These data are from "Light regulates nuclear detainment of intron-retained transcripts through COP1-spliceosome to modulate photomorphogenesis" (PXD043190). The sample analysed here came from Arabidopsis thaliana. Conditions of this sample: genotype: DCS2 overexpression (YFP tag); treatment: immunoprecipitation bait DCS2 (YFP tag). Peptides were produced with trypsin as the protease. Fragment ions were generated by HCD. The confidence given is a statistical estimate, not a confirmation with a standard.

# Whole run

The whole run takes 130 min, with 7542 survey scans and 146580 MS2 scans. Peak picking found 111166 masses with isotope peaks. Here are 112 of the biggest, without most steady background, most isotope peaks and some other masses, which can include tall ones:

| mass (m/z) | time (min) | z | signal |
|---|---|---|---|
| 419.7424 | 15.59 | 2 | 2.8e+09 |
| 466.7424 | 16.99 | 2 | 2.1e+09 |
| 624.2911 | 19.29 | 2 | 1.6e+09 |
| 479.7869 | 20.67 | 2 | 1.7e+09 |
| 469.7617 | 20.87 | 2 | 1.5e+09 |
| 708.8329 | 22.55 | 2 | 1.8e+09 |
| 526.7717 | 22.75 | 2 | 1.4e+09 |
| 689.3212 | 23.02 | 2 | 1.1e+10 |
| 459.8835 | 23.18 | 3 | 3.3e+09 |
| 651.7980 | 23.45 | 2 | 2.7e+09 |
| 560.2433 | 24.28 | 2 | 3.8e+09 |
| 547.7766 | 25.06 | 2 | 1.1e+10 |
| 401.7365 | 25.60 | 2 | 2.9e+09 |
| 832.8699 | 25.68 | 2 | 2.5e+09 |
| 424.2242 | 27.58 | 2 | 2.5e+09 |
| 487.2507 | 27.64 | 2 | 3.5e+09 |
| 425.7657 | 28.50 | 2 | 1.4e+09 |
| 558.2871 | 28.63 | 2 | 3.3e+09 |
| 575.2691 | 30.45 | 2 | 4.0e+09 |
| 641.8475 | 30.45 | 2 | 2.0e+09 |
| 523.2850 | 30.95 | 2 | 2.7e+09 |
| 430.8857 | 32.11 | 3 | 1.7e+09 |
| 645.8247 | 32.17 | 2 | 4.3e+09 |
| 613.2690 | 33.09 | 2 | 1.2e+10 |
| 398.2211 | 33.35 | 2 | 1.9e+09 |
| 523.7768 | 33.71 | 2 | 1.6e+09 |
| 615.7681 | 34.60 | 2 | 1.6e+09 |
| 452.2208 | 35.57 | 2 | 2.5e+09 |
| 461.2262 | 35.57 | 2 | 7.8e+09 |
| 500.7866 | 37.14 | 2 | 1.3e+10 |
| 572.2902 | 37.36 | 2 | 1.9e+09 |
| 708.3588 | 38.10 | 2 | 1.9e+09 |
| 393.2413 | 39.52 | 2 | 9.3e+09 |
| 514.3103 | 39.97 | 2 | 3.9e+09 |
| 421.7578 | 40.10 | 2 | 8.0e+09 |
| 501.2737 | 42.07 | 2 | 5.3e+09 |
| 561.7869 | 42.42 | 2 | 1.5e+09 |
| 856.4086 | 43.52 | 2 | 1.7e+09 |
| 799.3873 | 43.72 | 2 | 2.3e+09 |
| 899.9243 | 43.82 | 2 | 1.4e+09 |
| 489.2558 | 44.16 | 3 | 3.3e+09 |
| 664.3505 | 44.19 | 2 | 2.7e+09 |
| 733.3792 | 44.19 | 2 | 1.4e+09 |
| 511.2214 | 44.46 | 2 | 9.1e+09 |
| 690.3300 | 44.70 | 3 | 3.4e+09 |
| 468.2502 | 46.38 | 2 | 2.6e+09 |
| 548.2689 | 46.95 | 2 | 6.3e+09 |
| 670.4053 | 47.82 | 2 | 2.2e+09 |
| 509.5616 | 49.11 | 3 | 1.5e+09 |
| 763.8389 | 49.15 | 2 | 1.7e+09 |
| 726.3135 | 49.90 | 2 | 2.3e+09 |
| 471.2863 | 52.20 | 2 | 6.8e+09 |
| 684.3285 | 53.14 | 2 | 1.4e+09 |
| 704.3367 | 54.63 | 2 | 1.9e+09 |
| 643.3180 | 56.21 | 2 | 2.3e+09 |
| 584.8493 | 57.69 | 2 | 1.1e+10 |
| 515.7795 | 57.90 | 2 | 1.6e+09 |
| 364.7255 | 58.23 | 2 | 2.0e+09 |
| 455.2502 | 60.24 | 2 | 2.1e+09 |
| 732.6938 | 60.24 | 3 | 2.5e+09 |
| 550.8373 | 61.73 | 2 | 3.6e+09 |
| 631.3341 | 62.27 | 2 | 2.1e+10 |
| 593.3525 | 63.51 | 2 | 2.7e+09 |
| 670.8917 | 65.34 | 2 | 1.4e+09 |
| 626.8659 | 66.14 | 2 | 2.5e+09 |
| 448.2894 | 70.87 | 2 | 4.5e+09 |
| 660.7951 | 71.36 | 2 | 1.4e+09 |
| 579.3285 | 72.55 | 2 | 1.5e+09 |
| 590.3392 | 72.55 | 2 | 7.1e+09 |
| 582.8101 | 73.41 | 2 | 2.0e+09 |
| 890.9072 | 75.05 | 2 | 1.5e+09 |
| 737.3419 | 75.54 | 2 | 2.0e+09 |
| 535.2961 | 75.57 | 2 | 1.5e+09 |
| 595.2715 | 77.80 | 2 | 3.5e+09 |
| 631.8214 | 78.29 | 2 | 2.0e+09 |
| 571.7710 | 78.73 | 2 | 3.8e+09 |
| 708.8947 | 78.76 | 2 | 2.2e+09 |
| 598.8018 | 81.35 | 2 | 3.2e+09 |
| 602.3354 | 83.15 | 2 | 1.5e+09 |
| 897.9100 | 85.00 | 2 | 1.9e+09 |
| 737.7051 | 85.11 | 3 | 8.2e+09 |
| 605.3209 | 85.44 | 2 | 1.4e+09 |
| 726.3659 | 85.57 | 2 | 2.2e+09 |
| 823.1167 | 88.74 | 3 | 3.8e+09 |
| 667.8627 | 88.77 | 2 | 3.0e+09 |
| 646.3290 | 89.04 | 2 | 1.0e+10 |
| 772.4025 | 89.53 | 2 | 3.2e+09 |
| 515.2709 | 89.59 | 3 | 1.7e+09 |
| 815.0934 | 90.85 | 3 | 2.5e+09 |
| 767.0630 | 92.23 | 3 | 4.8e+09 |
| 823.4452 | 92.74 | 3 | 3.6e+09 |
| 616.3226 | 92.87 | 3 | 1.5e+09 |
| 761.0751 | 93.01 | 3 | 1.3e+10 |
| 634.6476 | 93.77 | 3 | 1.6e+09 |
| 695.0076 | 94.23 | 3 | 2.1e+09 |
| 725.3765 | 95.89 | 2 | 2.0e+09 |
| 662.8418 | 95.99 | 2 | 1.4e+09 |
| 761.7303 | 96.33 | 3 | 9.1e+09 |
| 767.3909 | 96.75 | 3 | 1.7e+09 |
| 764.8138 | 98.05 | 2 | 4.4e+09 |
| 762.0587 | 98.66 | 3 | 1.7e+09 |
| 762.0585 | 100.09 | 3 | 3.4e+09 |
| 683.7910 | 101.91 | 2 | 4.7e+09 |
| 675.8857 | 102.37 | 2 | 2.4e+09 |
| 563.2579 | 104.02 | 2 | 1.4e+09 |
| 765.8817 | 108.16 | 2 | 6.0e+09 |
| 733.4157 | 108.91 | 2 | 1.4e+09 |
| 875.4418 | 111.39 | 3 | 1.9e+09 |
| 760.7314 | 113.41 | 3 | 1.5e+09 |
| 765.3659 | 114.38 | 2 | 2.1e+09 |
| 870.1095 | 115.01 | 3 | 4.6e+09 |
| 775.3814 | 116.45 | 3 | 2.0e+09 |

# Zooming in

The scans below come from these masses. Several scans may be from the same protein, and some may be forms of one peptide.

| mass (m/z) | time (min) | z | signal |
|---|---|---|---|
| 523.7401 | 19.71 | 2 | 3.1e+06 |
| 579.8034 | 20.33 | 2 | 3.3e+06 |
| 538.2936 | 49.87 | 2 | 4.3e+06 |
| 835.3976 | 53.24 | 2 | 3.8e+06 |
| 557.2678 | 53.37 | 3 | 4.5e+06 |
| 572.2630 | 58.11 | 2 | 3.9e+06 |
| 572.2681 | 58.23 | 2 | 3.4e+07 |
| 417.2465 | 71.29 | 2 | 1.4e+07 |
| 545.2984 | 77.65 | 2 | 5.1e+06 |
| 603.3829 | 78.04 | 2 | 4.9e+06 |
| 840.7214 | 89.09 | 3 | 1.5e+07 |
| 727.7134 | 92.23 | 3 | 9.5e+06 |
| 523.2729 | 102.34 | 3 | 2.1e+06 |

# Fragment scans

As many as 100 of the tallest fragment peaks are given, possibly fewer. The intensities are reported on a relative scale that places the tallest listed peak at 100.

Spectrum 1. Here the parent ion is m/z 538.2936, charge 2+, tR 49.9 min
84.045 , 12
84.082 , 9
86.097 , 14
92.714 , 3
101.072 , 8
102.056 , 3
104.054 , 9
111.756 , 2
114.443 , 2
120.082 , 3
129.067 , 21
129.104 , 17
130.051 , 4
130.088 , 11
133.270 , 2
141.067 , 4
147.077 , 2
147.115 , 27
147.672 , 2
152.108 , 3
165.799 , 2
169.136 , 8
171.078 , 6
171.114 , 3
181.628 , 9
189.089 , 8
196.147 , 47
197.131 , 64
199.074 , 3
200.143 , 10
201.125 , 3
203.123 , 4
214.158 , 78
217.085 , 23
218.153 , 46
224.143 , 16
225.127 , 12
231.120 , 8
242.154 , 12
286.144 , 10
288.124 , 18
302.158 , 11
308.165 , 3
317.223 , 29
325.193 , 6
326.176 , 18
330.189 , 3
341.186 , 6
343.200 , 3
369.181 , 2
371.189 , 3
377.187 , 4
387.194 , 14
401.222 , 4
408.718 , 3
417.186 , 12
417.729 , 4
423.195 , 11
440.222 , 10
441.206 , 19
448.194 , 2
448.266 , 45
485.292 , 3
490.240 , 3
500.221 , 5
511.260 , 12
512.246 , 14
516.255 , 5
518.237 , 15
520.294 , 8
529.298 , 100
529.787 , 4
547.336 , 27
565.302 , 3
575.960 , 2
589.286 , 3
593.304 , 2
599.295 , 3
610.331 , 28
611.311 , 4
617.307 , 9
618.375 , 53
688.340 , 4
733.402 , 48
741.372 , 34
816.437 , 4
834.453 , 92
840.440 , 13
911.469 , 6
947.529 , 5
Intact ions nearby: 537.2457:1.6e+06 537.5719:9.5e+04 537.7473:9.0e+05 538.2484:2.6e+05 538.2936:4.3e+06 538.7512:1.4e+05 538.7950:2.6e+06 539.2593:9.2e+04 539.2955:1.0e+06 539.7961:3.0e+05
Best candidate: QITDAVMVAK
Probability: 99%
Marked peaks:
147.115  y1
218.153  y2
317.223  y3
448.266  y4
547.336  y5
618.375  y6
733.402  y7
834.453  y8
417.729  y8^2
947.529  y9
242.154  b2
343.200  b3
129.104  y1-H2O
130.088  y1-NH3
200.143  y2-H2O
201.125  y2-NH3
816.437  y8-H2O
224.143  b2-H2O
225.127  b2-NH3
325.193  b3-H2O
326.176  b3-NH3
440.222  b4-H2O
441.206  b4-NH3
511.260  b5-H2O
512.246  b5-NH3
610.331  b6-H2O
611.311  b6-NH3
741.372  b7-H2O
840.440  b8-H2O
101.072  a1
214.158  a2
529.298  parent-H2O^2
529.787  parent-NH3^2
171.114  int AV
189.089  int TD-CO
199.074  int TD-H2O
203.123  int VM-CO
217.085  int TD
231.120  int VM
286.144  int DAV
288.124  int TDA
302.158  int AVM
330.189  int VMV
387.194  int TDAV
417.186  int DAVM
84.045  immonium Q-NH3
84.082  immonium K-NH3
86.097  immonium L/I
104.054  immonium M

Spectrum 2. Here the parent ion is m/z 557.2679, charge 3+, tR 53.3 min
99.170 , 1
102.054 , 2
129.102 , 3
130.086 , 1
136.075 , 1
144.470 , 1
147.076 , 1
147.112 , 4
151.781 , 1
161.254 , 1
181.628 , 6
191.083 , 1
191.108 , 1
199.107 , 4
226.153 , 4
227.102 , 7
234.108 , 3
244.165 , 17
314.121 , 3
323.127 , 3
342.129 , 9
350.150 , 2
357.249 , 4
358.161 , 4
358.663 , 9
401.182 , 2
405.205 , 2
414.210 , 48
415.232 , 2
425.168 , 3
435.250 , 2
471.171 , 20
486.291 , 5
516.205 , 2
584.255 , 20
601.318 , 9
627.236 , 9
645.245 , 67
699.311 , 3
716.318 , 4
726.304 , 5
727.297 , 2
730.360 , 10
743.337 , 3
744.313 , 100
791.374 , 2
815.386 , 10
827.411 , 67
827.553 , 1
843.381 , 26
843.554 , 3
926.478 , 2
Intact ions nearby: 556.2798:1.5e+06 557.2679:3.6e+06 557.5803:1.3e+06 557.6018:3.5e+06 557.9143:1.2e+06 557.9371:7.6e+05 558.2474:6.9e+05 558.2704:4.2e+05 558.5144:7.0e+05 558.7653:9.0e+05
Best candidate: EDREDVVPEDELPK
Probability: 99%
Marked peaks:
147.112  y1
244.165  y2
357.249  y3
486.291  y4
601.318  y5
730.360  y6
827.411  y7
414.210  y7^2
926.478  y8
645.245  b5
323.127  b5^2
744.313  b6
843.381  b7
129.102  y1-H2O
130.086  y1-NH3
226.153  y2-H2O
405.205  y7-H2O^2
627.236  b5-H2O
314.121  b5-H2O^2
726.304  b6-H2O
102.054  a1
716.318  a6
815.386  a7
199.107  int PE-CO
227.102  int PE
342.129  int PED
358.161  int DEL
471.171  int PEDE
516.205  int DRED
584.255  int PEDEL

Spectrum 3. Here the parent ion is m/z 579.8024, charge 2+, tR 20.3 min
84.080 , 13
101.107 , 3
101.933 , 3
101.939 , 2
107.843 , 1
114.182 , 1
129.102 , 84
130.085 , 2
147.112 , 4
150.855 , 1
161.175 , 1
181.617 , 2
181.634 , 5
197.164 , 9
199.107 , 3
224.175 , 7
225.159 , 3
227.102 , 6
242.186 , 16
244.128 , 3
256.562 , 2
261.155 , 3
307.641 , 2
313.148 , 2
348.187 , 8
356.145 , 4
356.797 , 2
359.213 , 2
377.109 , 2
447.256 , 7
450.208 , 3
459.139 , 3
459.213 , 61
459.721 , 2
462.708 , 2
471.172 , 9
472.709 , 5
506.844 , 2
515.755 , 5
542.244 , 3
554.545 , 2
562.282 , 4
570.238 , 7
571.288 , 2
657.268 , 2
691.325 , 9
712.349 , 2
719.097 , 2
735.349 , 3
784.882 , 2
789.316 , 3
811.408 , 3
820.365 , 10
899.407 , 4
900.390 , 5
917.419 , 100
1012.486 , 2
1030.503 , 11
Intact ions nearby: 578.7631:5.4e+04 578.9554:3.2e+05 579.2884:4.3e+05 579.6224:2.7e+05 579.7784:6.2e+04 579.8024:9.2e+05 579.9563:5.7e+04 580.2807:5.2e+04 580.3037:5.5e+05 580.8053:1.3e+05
Best candidate: KLPEEDVSNK
Probability: 99%
Marked peaks:
147.112  y1
261.155  y2
348.187  y3
447.256  y4
562.282  y5
691.325  y6
820.365  y7
917.419  y8
459.213  y8^2
1030.503  y9
515.755  y9^2
242.186  b2
712.349  b6
1012.486  b9
129.102  y1-H2O
130.085  y1-NH3
244.128  y2-NH3
899.407  y8-H2O
900.390  y8-NH3
450.208  y8-H2O^2
224.175  b2-H2O
225.159  b2-NH3
101.107  a1
571.288  parent-NH3^2
199.107  int PE-CO
227.102  int PE
356.145  int PEE
471.172  int PEED
570.238  int PEEDV
657.268  int PEEDVS
84.080  immonium K-NH3

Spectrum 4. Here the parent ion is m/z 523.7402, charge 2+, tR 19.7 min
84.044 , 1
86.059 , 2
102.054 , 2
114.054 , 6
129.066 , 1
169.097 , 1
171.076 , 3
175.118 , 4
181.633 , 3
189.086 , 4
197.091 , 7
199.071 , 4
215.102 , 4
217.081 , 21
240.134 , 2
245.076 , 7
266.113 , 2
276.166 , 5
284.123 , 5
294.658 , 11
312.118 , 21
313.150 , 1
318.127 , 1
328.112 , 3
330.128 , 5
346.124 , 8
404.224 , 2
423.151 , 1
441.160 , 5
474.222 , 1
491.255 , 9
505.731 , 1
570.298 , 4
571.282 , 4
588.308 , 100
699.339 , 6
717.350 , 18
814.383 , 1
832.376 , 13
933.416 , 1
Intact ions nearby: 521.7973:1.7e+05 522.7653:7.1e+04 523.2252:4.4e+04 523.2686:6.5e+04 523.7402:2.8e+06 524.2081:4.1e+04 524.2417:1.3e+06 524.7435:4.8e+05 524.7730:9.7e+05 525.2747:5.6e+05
Best candidate: [Acetyl]-ATDEPSQTR
Probability: 99%
Marked peaks:
175.118  y1
276.166  y2
404.224  y3
491.255  y4
588.308  y5
294.658  y5^2
717.350  y6
832.376  y7
933.416  y8
114.054  b1
215.102  b2
330.128  b3
570.298  y5-H2O
571.282  y5-NH3
699.339  y6-H2O
197.091  b2-H2O
312.118  b3-H2O
441.160  b4-H2O
86.059  a1
189.086  int TD-CO
199.071  int TD-H2O
217.081  int TD
245.076  int DE
313.150  int PSQ
328.112  int TDE-H2O
346.124  int TDE
84.044  immonium E-H2O
102.054  immonium E

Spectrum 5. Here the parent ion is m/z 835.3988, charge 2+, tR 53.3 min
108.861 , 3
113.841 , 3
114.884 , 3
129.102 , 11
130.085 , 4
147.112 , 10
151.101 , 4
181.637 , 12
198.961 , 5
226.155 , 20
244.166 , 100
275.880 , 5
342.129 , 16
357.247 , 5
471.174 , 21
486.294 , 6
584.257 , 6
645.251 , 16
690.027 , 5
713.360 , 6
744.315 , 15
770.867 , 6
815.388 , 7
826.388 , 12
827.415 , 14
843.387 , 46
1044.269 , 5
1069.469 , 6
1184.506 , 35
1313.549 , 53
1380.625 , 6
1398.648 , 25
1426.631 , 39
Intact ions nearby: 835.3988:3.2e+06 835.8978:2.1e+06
The same neutral mass as scan 2, in a different charge state and at about the same time. Shared peaks include scan 2's b5, b6, b7, y1, y2, y3, y4 and y7.
Best candidate: EDREDVVPEDELPK
Probability: 99%
Marked peaks:
147.112  y1
244.166  y2
357.247  y3
486.294  y4
827.415  y7
713.360  y12^2
770.867  y13^2
645.251  b5
744.315  b6
843.387  b7
1069.469  b9
1184.506  b10
1313.549  b11
1426.631  b12
129.102  y1-H2O
130.085  y1-NH3
226.155  y2-H2O
815.388  a7
826.388  parent-H2O^2
342.129  int PED
471.174  int PEDE
584.257  int PEDEL

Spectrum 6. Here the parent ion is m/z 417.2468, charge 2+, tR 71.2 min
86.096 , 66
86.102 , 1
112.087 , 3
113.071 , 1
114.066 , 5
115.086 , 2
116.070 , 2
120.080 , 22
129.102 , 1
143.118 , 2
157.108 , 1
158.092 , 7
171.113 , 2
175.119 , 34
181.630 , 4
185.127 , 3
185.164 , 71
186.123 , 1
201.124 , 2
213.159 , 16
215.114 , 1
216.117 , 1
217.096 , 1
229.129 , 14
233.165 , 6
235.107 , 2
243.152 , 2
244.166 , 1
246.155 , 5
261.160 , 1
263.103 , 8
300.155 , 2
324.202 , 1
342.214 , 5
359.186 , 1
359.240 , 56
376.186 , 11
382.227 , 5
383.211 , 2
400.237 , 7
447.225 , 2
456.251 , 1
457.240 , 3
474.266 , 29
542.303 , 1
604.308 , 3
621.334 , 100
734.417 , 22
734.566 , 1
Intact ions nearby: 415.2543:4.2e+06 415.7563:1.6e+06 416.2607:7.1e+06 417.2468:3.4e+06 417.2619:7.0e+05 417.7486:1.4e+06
Best candidate: VLFDLAR
Probability: 98%
Marked peaks:
175.119  y1
246.155  y2
359.240  y3
474.266  y4
621.334  y5
734.417  y6
213.159  b2
157.108  y1-H2O
158.092  y1-NH3
229.129  y2-NH3
456.251  y4-H2O
604.308  y5-NH3
342.214  b3-H2O
457.240  b4-H2O
185.164  a2
185.127  int LA
233.165  int LF-CO
235.107  int FD-CO
261.160  int LF
263.103  int FD
300.155  int DLA
376.186  int LFD
447.225  int FDLA
86.096  immonium L/I
112.087  immonium R-NH3
120.080  immonium F

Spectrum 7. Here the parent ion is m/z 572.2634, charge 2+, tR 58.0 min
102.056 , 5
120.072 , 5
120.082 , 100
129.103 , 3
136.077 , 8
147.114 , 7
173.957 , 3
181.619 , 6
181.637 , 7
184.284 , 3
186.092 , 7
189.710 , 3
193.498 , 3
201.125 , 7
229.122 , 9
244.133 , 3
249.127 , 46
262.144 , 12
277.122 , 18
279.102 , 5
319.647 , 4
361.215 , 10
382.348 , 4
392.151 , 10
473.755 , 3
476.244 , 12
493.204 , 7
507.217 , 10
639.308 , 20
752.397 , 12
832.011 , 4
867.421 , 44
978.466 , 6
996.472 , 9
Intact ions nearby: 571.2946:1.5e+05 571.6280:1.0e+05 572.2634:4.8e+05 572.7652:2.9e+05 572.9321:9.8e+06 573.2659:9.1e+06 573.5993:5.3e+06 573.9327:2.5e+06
Best candidate: FEDIYDVDK
Probability: 99%
Marked peaks:
147.114  y1
262.144  y2
361.215  y3
476.244  y4
639.308  y5
752.397  y6
867.421  y7
996.472  y8
277.122  b2
392.151  b3
129.103  y1-H2O
244.133  y2-H2O
978.466  y8-H2O
249.127  a2
201.125  int DI-CO
229.122  int DI
279.102  int YD
493.204  int YDVD
507.217  int DIYD
102.056  immonium E
120.082  immonium F
136.077  immonium Y

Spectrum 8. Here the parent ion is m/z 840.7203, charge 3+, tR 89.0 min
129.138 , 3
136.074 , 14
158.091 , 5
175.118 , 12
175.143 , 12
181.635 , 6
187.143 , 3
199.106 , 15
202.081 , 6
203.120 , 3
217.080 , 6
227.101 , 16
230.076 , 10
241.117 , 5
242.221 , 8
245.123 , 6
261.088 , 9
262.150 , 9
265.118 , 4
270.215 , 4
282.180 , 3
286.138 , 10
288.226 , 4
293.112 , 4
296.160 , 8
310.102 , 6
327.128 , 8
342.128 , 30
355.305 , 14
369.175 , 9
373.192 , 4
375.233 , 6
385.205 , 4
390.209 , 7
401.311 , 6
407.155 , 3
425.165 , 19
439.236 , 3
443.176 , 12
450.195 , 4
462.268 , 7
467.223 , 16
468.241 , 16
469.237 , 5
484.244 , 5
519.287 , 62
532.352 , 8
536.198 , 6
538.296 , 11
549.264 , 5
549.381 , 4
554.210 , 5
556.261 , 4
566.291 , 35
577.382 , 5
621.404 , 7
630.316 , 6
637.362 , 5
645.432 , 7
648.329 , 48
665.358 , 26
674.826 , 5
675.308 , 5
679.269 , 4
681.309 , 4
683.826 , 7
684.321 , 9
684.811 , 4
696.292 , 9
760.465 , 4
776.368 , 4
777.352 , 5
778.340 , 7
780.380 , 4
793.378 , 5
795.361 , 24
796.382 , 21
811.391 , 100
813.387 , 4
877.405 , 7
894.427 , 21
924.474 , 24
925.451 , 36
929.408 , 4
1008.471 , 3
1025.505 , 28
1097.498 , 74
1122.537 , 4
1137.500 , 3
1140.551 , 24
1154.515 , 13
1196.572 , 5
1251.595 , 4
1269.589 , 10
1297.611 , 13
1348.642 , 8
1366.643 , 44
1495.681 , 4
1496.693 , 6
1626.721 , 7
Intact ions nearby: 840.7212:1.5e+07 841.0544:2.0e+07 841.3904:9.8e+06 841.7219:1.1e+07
Best candidate: NDPPTGNVVMEPEDTLYEGSISR
Probability: 99%
Marked peaks:
175.118  y1
262.150  y2
375.233  y3
462.268  y4
519.287  y5
648.329  y6
811.391  y7
924.474  y8
1140.551  y10
1269.589  y11
1366.643  y12
683.826  y12^2
1495.681  y13
1626.721  y14
230.076  b2
327.128  b3
696.292  b7
795.361  b8
894.427  b9
1154.515  b11
158.091  y1-NH3
245.123  y2-NH3
630.316  y6-H2O
793.378  y7-H2O
1122.537  y10-H2O
1348.642  y12-H2O
674.826  y12-H2O^2
675.308  y12-NH3^2
310.102  b3-NH3
407.155  b4-NH3
679.269  b7-NH3
777.352  b8-H2O
778.340  b8-NH3
877.405  b9-NH3
202.081  a2
199.106  int PT
217.080  int DT
227.101  int EP
261.088  int ME
265.118  int YE-CO
293.112  int YE
296.160  int PPT
342.128  int PED
443.176  int PEDT
467.223  int PPTGN
469.237  int PTGNV
556.261  int PEDTL
566.291  int PPTGNV
136.074  immonium Y
684.321  y12^2 isotope
1496.693  y13 isotope

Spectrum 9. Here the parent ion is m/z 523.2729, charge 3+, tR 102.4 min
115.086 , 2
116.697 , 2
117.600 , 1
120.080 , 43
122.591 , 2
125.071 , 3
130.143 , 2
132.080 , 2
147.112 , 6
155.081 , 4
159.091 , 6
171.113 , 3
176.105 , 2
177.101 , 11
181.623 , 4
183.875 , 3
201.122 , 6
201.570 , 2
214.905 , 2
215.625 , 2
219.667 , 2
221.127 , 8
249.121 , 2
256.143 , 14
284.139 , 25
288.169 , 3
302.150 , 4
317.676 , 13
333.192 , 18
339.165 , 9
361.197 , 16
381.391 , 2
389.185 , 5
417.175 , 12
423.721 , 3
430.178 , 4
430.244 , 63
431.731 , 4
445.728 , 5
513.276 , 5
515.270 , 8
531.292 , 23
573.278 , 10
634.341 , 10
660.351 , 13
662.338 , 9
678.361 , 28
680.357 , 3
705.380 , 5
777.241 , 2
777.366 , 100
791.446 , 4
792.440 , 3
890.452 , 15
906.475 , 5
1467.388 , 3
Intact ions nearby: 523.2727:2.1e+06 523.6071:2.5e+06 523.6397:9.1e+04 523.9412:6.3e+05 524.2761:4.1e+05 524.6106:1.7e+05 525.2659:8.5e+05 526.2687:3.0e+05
Best candidate: GFRPGFDIFTPWK
Probability: 99%
Marked peaks:
147.112  y1
333.192  y2
430.244  y3
215.625  y3^2
531.292  y4
678.361  y5
791.446  y6
906.475  y7
361.197  b3
515.270  b5
662.338  b6
777.366  b7
389.185  b7^2
890.452  b8
445.728  b8^2
513.276  y4-H2O
660.351  y5-H2O
177.101  a2
634.341  a6
155.081  int PG
221.127  int FT-CO
249.121  int FT
256.143  int PW-CO
284.139  int PW
302.150  int PGF
417.175  int PGFD
120.080  immonium F
159.091  immonium W

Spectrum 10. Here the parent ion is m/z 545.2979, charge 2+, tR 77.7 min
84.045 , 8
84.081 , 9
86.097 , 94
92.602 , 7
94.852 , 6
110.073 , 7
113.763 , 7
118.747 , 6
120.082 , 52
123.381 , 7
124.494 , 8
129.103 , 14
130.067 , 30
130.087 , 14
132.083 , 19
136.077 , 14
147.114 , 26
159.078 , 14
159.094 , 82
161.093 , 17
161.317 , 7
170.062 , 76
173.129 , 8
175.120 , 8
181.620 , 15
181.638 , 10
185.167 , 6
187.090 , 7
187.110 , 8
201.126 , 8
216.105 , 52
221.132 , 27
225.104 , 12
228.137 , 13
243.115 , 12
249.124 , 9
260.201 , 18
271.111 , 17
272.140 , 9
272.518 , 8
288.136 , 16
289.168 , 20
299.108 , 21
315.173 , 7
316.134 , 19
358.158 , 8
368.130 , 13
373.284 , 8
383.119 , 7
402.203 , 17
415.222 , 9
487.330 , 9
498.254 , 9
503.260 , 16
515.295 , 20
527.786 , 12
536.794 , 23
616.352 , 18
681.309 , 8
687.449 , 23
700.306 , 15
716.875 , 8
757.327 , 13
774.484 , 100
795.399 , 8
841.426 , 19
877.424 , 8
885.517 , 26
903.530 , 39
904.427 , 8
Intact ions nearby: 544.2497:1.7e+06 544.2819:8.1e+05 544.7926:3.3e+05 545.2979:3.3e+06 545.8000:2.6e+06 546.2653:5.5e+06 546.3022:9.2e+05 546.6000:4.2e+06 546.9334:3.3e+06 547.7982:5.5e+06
Best candidate: WESSLNILK
Probability: 99%
Marked peaks:
147.114  y1
260.201  y2
373.284  y3
487.330  y4
687.449  y6
774.484  y7
903.530  y8
316.134  b2
129.103  y1-H2O
130.087  y1-NH3
885.517  y8-H2O
700.306  b6-NH3
288.136  a2
536.794  parent-NH3^2
315.173  int SLN
402.203  int SSLN
84.045  immonium E-H2O
84.081  immonium K-NH3
86.097  immonium L/I
159.094  immonium W

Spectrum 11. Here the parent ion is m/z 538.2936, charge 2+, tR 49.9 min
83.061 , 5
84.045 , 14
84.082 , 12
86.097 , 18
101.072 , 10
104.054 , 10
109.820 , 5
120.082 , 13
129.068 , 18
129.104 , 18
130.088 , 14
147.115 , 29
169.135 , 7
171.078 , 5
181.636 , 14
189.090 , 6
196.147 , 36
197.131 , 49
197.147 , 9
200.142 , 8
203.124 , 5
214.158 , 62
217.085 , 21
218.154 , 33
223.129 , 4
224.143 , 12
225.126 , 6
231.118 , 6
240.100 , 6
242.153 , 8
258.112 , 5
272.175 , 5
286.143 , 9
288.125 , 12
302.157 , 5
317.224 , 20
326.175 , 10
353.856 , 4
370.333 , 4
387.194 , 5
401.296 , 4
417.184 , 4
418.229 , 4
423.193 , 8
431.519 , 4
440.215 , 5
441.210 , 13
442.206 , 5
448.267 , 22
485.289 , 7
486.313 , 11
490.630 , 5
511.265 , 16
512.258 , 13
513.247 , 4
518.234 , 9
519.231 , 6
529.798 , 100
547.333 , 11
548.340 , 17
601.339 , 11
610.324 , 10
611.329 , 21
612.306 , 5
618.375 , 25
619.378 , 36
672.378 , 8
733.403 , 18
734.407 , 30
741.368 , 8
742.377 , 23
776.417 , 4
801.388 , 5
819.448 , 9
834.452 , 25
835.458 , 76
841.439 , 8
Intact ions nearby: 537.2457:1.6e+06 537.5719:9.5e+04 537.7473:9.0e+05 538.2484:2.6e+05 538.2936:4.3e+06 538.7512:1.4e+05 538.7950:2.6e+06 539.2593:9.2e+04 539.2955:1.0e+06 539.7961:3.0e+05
Same precursor as scan 1 and at about the same time. Recurring here: scan 1's y1, y2, y3, y4, y5, y6, y7 and y8.
Best candidate: QITDAVMVAK
Probability: 99%
Marked peaks:
147.115  y1
218.154  y2
317.224  y3
448.267  y4
547.333  y5
618.375  y6
733.403  y7
834.452  y8
242.153  b2
129.104  y1-H2O
130.088  y1-NH3
200.142  y2-H2O
601.339  y6-NH3
224.143  b2-H2O
225.126  b2-NH3
326.175  b3-NH3
440.215  b4-H2O
441.210  b4-NH3
511.265  b5-H2O
610.324  b6-H2O
741.368  b7-H2O
841.439  b8-NH3
101.072  a1
214.158  a2
529.798  parent-NH3^2
286.143  int DAV
288.125  int TDA
302.157  int AVM
387.194  int TDAV
417.184  int DAVM
84.045  immonium Q-NH3
84.082  immonium K-NH3
86.097  immonium L/I
104.054  immonium M

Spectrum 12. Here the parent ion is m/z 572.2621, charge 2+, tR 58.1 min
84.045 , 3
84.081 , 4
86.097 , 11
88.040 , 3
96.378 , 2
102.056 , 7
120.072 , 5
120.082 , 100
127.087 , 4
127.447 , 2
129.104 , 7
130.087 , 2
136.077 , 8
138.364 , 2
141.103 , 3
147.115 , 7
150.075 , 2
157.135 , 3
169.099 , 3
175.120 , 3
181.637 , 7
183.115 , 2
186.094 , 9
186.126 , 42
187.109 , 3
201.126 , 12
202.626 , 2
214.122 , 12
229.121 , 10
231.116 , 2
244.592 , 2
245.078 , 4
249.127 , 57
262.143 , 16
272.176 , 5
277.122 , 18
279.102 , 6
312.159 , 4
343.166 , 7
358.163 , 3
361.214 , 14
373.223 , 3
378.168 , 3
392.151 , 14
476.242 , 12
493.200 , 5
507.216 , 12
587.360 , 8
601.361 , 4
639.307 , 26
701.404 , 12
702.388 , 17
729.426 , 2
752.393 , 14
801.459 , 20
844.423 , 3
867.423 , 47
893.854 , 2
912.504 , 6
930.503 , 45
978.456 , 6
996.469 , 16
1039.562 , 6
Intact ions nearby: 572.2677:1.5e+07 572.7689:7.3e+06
The same precursor as scan 7 and at about the same time. Shared peaks include scan 7's y1, y2, y3, y4, y5, y6, y7 and y8.
Best candidate: FEDIYDVDK
Probability: 99%
Marked peaks:
147.115  y1
262.143  y2
361.214  y3
476.242  y4
639.307  y5
752.393  y6
867.423  y7
996.469  y8
277.122  b2
392.151  b3
129.104  y1-H2O
130.087  y1-NH3
978.456  y8-H2O
249.127  a2
201.126  int DI-CO
229.121  int DI
245.078  int ED
279.102  int YD
358.163  int EDI
378.168  int YDV
493.200  int YDVD
507.216  int DIYD
84.045  immonium E-H2O
84.081  immonium K-NH3
86.097  immonium L/I
88.040  immonium D
102.056  immonium E
120.082  immonium F
136.077  immonium Y

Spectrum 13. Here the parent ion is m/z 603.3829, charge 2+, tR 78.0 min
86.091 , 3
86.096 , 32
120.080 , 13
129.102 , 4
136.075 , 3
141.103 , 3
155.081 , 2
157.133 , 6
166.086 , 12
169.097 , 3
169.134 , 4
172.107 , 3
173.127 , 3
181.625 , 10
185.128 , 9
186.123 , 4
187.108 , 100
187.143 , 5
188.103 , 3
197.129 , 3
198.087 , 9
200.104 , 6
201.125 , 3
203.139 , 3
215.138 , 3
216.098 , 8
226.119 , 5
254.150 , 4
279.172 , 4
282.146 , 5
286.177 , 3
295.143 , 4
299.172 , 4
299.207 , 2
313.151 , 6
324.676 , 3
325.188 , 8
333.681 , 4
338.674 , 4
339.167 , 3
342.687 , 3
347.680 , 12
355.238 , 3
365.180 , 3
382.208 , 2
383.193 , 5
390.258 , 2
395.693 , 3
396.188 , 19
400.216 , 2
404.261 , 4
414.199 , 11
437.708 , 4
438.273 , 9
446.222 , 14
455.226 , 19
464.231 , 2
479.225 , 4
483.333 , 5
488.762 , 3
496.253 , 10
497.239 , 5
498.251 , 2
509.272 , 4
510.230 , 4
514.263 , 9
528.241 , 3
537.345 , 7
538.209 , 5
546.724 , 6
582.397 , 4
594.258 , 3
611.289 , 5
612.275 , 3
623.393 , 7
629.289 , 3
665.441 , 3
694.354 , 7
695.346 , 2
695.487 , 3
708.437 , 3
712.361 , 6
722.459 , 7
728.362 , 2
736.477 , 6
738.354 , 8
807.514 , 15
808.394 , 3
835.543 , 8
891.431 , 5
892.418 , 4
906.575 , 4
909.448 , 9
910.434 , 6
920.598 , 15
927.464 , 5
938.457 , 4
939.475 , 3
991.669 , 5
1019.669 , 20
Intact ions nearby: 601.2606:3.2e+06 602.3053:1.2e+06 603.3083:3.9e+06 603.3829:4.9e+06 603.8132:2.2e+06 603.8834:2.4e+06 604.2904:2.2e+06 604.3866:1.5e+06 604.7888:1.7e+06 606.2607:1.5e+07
Best candidate: IALGKPQVLVPA
Probability: 99%
Marked peaks:
187.108  y2
286.177  y3
185.128  b2
355.238  b4
483.333  b5
708.437  b7
807.514  b8
404.261  b8^2
920.598  b9
1019.669  b10
169.097  y2-H2O
157.133  a2
991.669  a10
325.188  int PQV
438.273  int PQVL
537.345  int PQVLV
86.096  immonium L/I

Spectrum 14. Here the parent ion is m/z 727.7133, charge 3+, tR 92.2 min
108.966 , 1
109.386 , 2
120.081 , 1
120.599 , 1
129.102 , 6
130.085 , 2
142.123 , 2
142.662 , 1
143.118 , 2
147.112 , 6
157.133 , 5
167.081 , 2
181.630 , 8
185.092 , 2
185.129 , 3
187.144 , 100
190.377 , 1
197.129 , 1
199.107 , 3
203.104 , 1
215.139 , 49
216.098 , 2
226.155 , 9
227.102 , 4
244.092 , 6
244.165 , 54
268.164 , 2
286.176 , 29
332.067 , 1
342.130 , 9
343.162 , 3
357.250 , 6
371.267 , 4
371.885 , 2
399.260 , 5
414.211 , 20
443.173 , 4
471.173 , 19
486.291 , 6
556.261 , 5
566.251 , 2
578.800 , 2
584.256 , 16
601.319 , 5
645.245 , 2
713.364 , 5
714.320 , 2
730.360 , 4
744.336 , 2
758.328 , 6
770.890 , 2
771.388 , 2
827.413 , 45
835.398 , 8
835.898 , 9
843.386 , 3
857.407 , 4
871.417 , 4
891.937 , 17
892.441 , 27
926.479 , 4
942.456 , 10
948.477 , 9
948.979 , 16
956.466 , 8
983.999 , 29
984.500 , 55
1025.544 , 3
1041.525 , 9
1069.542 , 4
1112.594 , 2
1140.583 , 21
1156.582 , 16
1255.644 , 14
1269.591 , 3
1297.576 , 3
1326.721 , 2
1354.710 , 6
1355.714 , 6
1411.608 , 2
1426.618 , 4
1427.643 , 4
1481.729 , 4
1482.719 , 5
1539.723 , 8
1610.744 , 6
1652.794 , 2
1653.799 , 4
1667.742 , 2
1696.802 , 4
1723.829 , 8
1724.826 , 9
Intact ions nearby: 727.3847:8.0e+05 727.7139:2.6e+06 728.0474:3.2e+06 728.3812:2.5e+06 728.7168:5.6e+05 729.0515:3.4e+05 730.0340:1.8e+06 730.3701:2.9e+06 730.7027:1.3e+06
Against scan 5, the neutral mass is about 511.34 Da heavier. Shared peaks include scan 5's y1, y2, y3, y4, y7 and y12^2. Shifted by that mass: that scan's b5 to 1156.582 (b10 here), b6 to 1255.644 (b11 here), b7 to 1354.710 (b12 here).
Best candidate: TLAILEDREDVVPEDELPK
Probability: 99%
Marked peaks:
147.112  y1
244.165  y2
357.250  y3
486.291  y4
601.319  y5
730.360  y6
827.413  y7
414.211  y7^2
926.479  y8
1025.544  y9
1140.583  y10
713.364  y12^2
835.398  y14^2
891.937  y15^2
948.477  y16^2
983.999  y17^2
215.139  b2
286.176  b3
399.260  b4
1156.582  b10
578.800  b10^2
1255.644  b11
1354.710  b12
129.102  y1-H2O
130.085  y1-NH3
226.155  y2-H2O
197.129  b2-H2O
268.164  b3-H2O
187.144  a2
371.267  a4
1326.721  a12
157.133  int LA-CO
185.129  int LA
199.107  int PE-CO
227.102  int PE
342.130  int PED
471.173  int PEDE
584.256  int PEDEL
835.898  y14^2 isotope
892.441  y15^2 isotope
948.979  y16^2 isotope
984.500  y17^2 isotope
1355.714  b12 isotope

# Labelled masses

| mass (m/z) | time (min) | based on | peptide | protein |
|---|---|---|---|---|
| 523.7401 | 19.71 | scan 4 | [Acetyl]-ATDEPSQTR | CCP1 |
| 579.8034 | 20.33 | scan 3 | KLPEEDVSNK | CCP1 |
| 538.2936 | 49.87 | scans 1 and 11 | QITDAVMVAK | MSR2 (or a close relative) |
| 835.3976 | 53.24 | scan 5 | EDREDVVPEDELPK | CCP1 |
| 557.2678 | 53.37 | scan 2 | EDREDVVPEDELPK | CCP1 |
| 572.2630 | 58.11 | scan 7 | FEDIYDVDK | MSR2 |
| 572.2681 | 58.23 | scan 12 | FEDIYDVDK | MSR2 |
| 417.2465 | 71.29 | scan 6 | VLFDLAR | CCP1 |
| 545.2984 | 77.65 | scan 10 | WESSLNILK | MSR2 |
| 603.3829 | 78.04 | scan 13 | IALGKPQVLVPA | MSR2 (or a close relative) |
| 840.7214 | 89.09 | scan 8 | NDPPTGNVVMEPEDTLYEGSISR | At2g34460 |
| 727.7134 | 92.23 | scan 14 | TLAILEDREDVVPEDELPK | CCP1 |
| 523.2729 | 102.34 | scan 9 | GFRPGFDIFTPWK | At2g34460 |

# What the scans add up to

- Scans 1, 7, 10, 11, 12 and 13: 4 peptides of Protein MANNAN SYNTHESIS-RELATED 2 (MSR2, Q0WPA5). These scans cover residues 109-118, 140-148, 314-322 and 383-394 of its 423 residues. 2 of the peptides could also come from a close relative.
- Scans 2, 3, 4, 5, 6 and 14: 5 peptides of AT2G34560 protein (CCP1, B9DGC0). These scans cover residues 2-10, 28-37, 195-201 and 335-353 of its 393 residues.
- Scans 8 and 9: 2 peptides of Uncharacterized protein At2g34460, chloroplastic (At2g34460, Q8H124). These scans cover residues 123-135 and 214-236 of its 280 residues.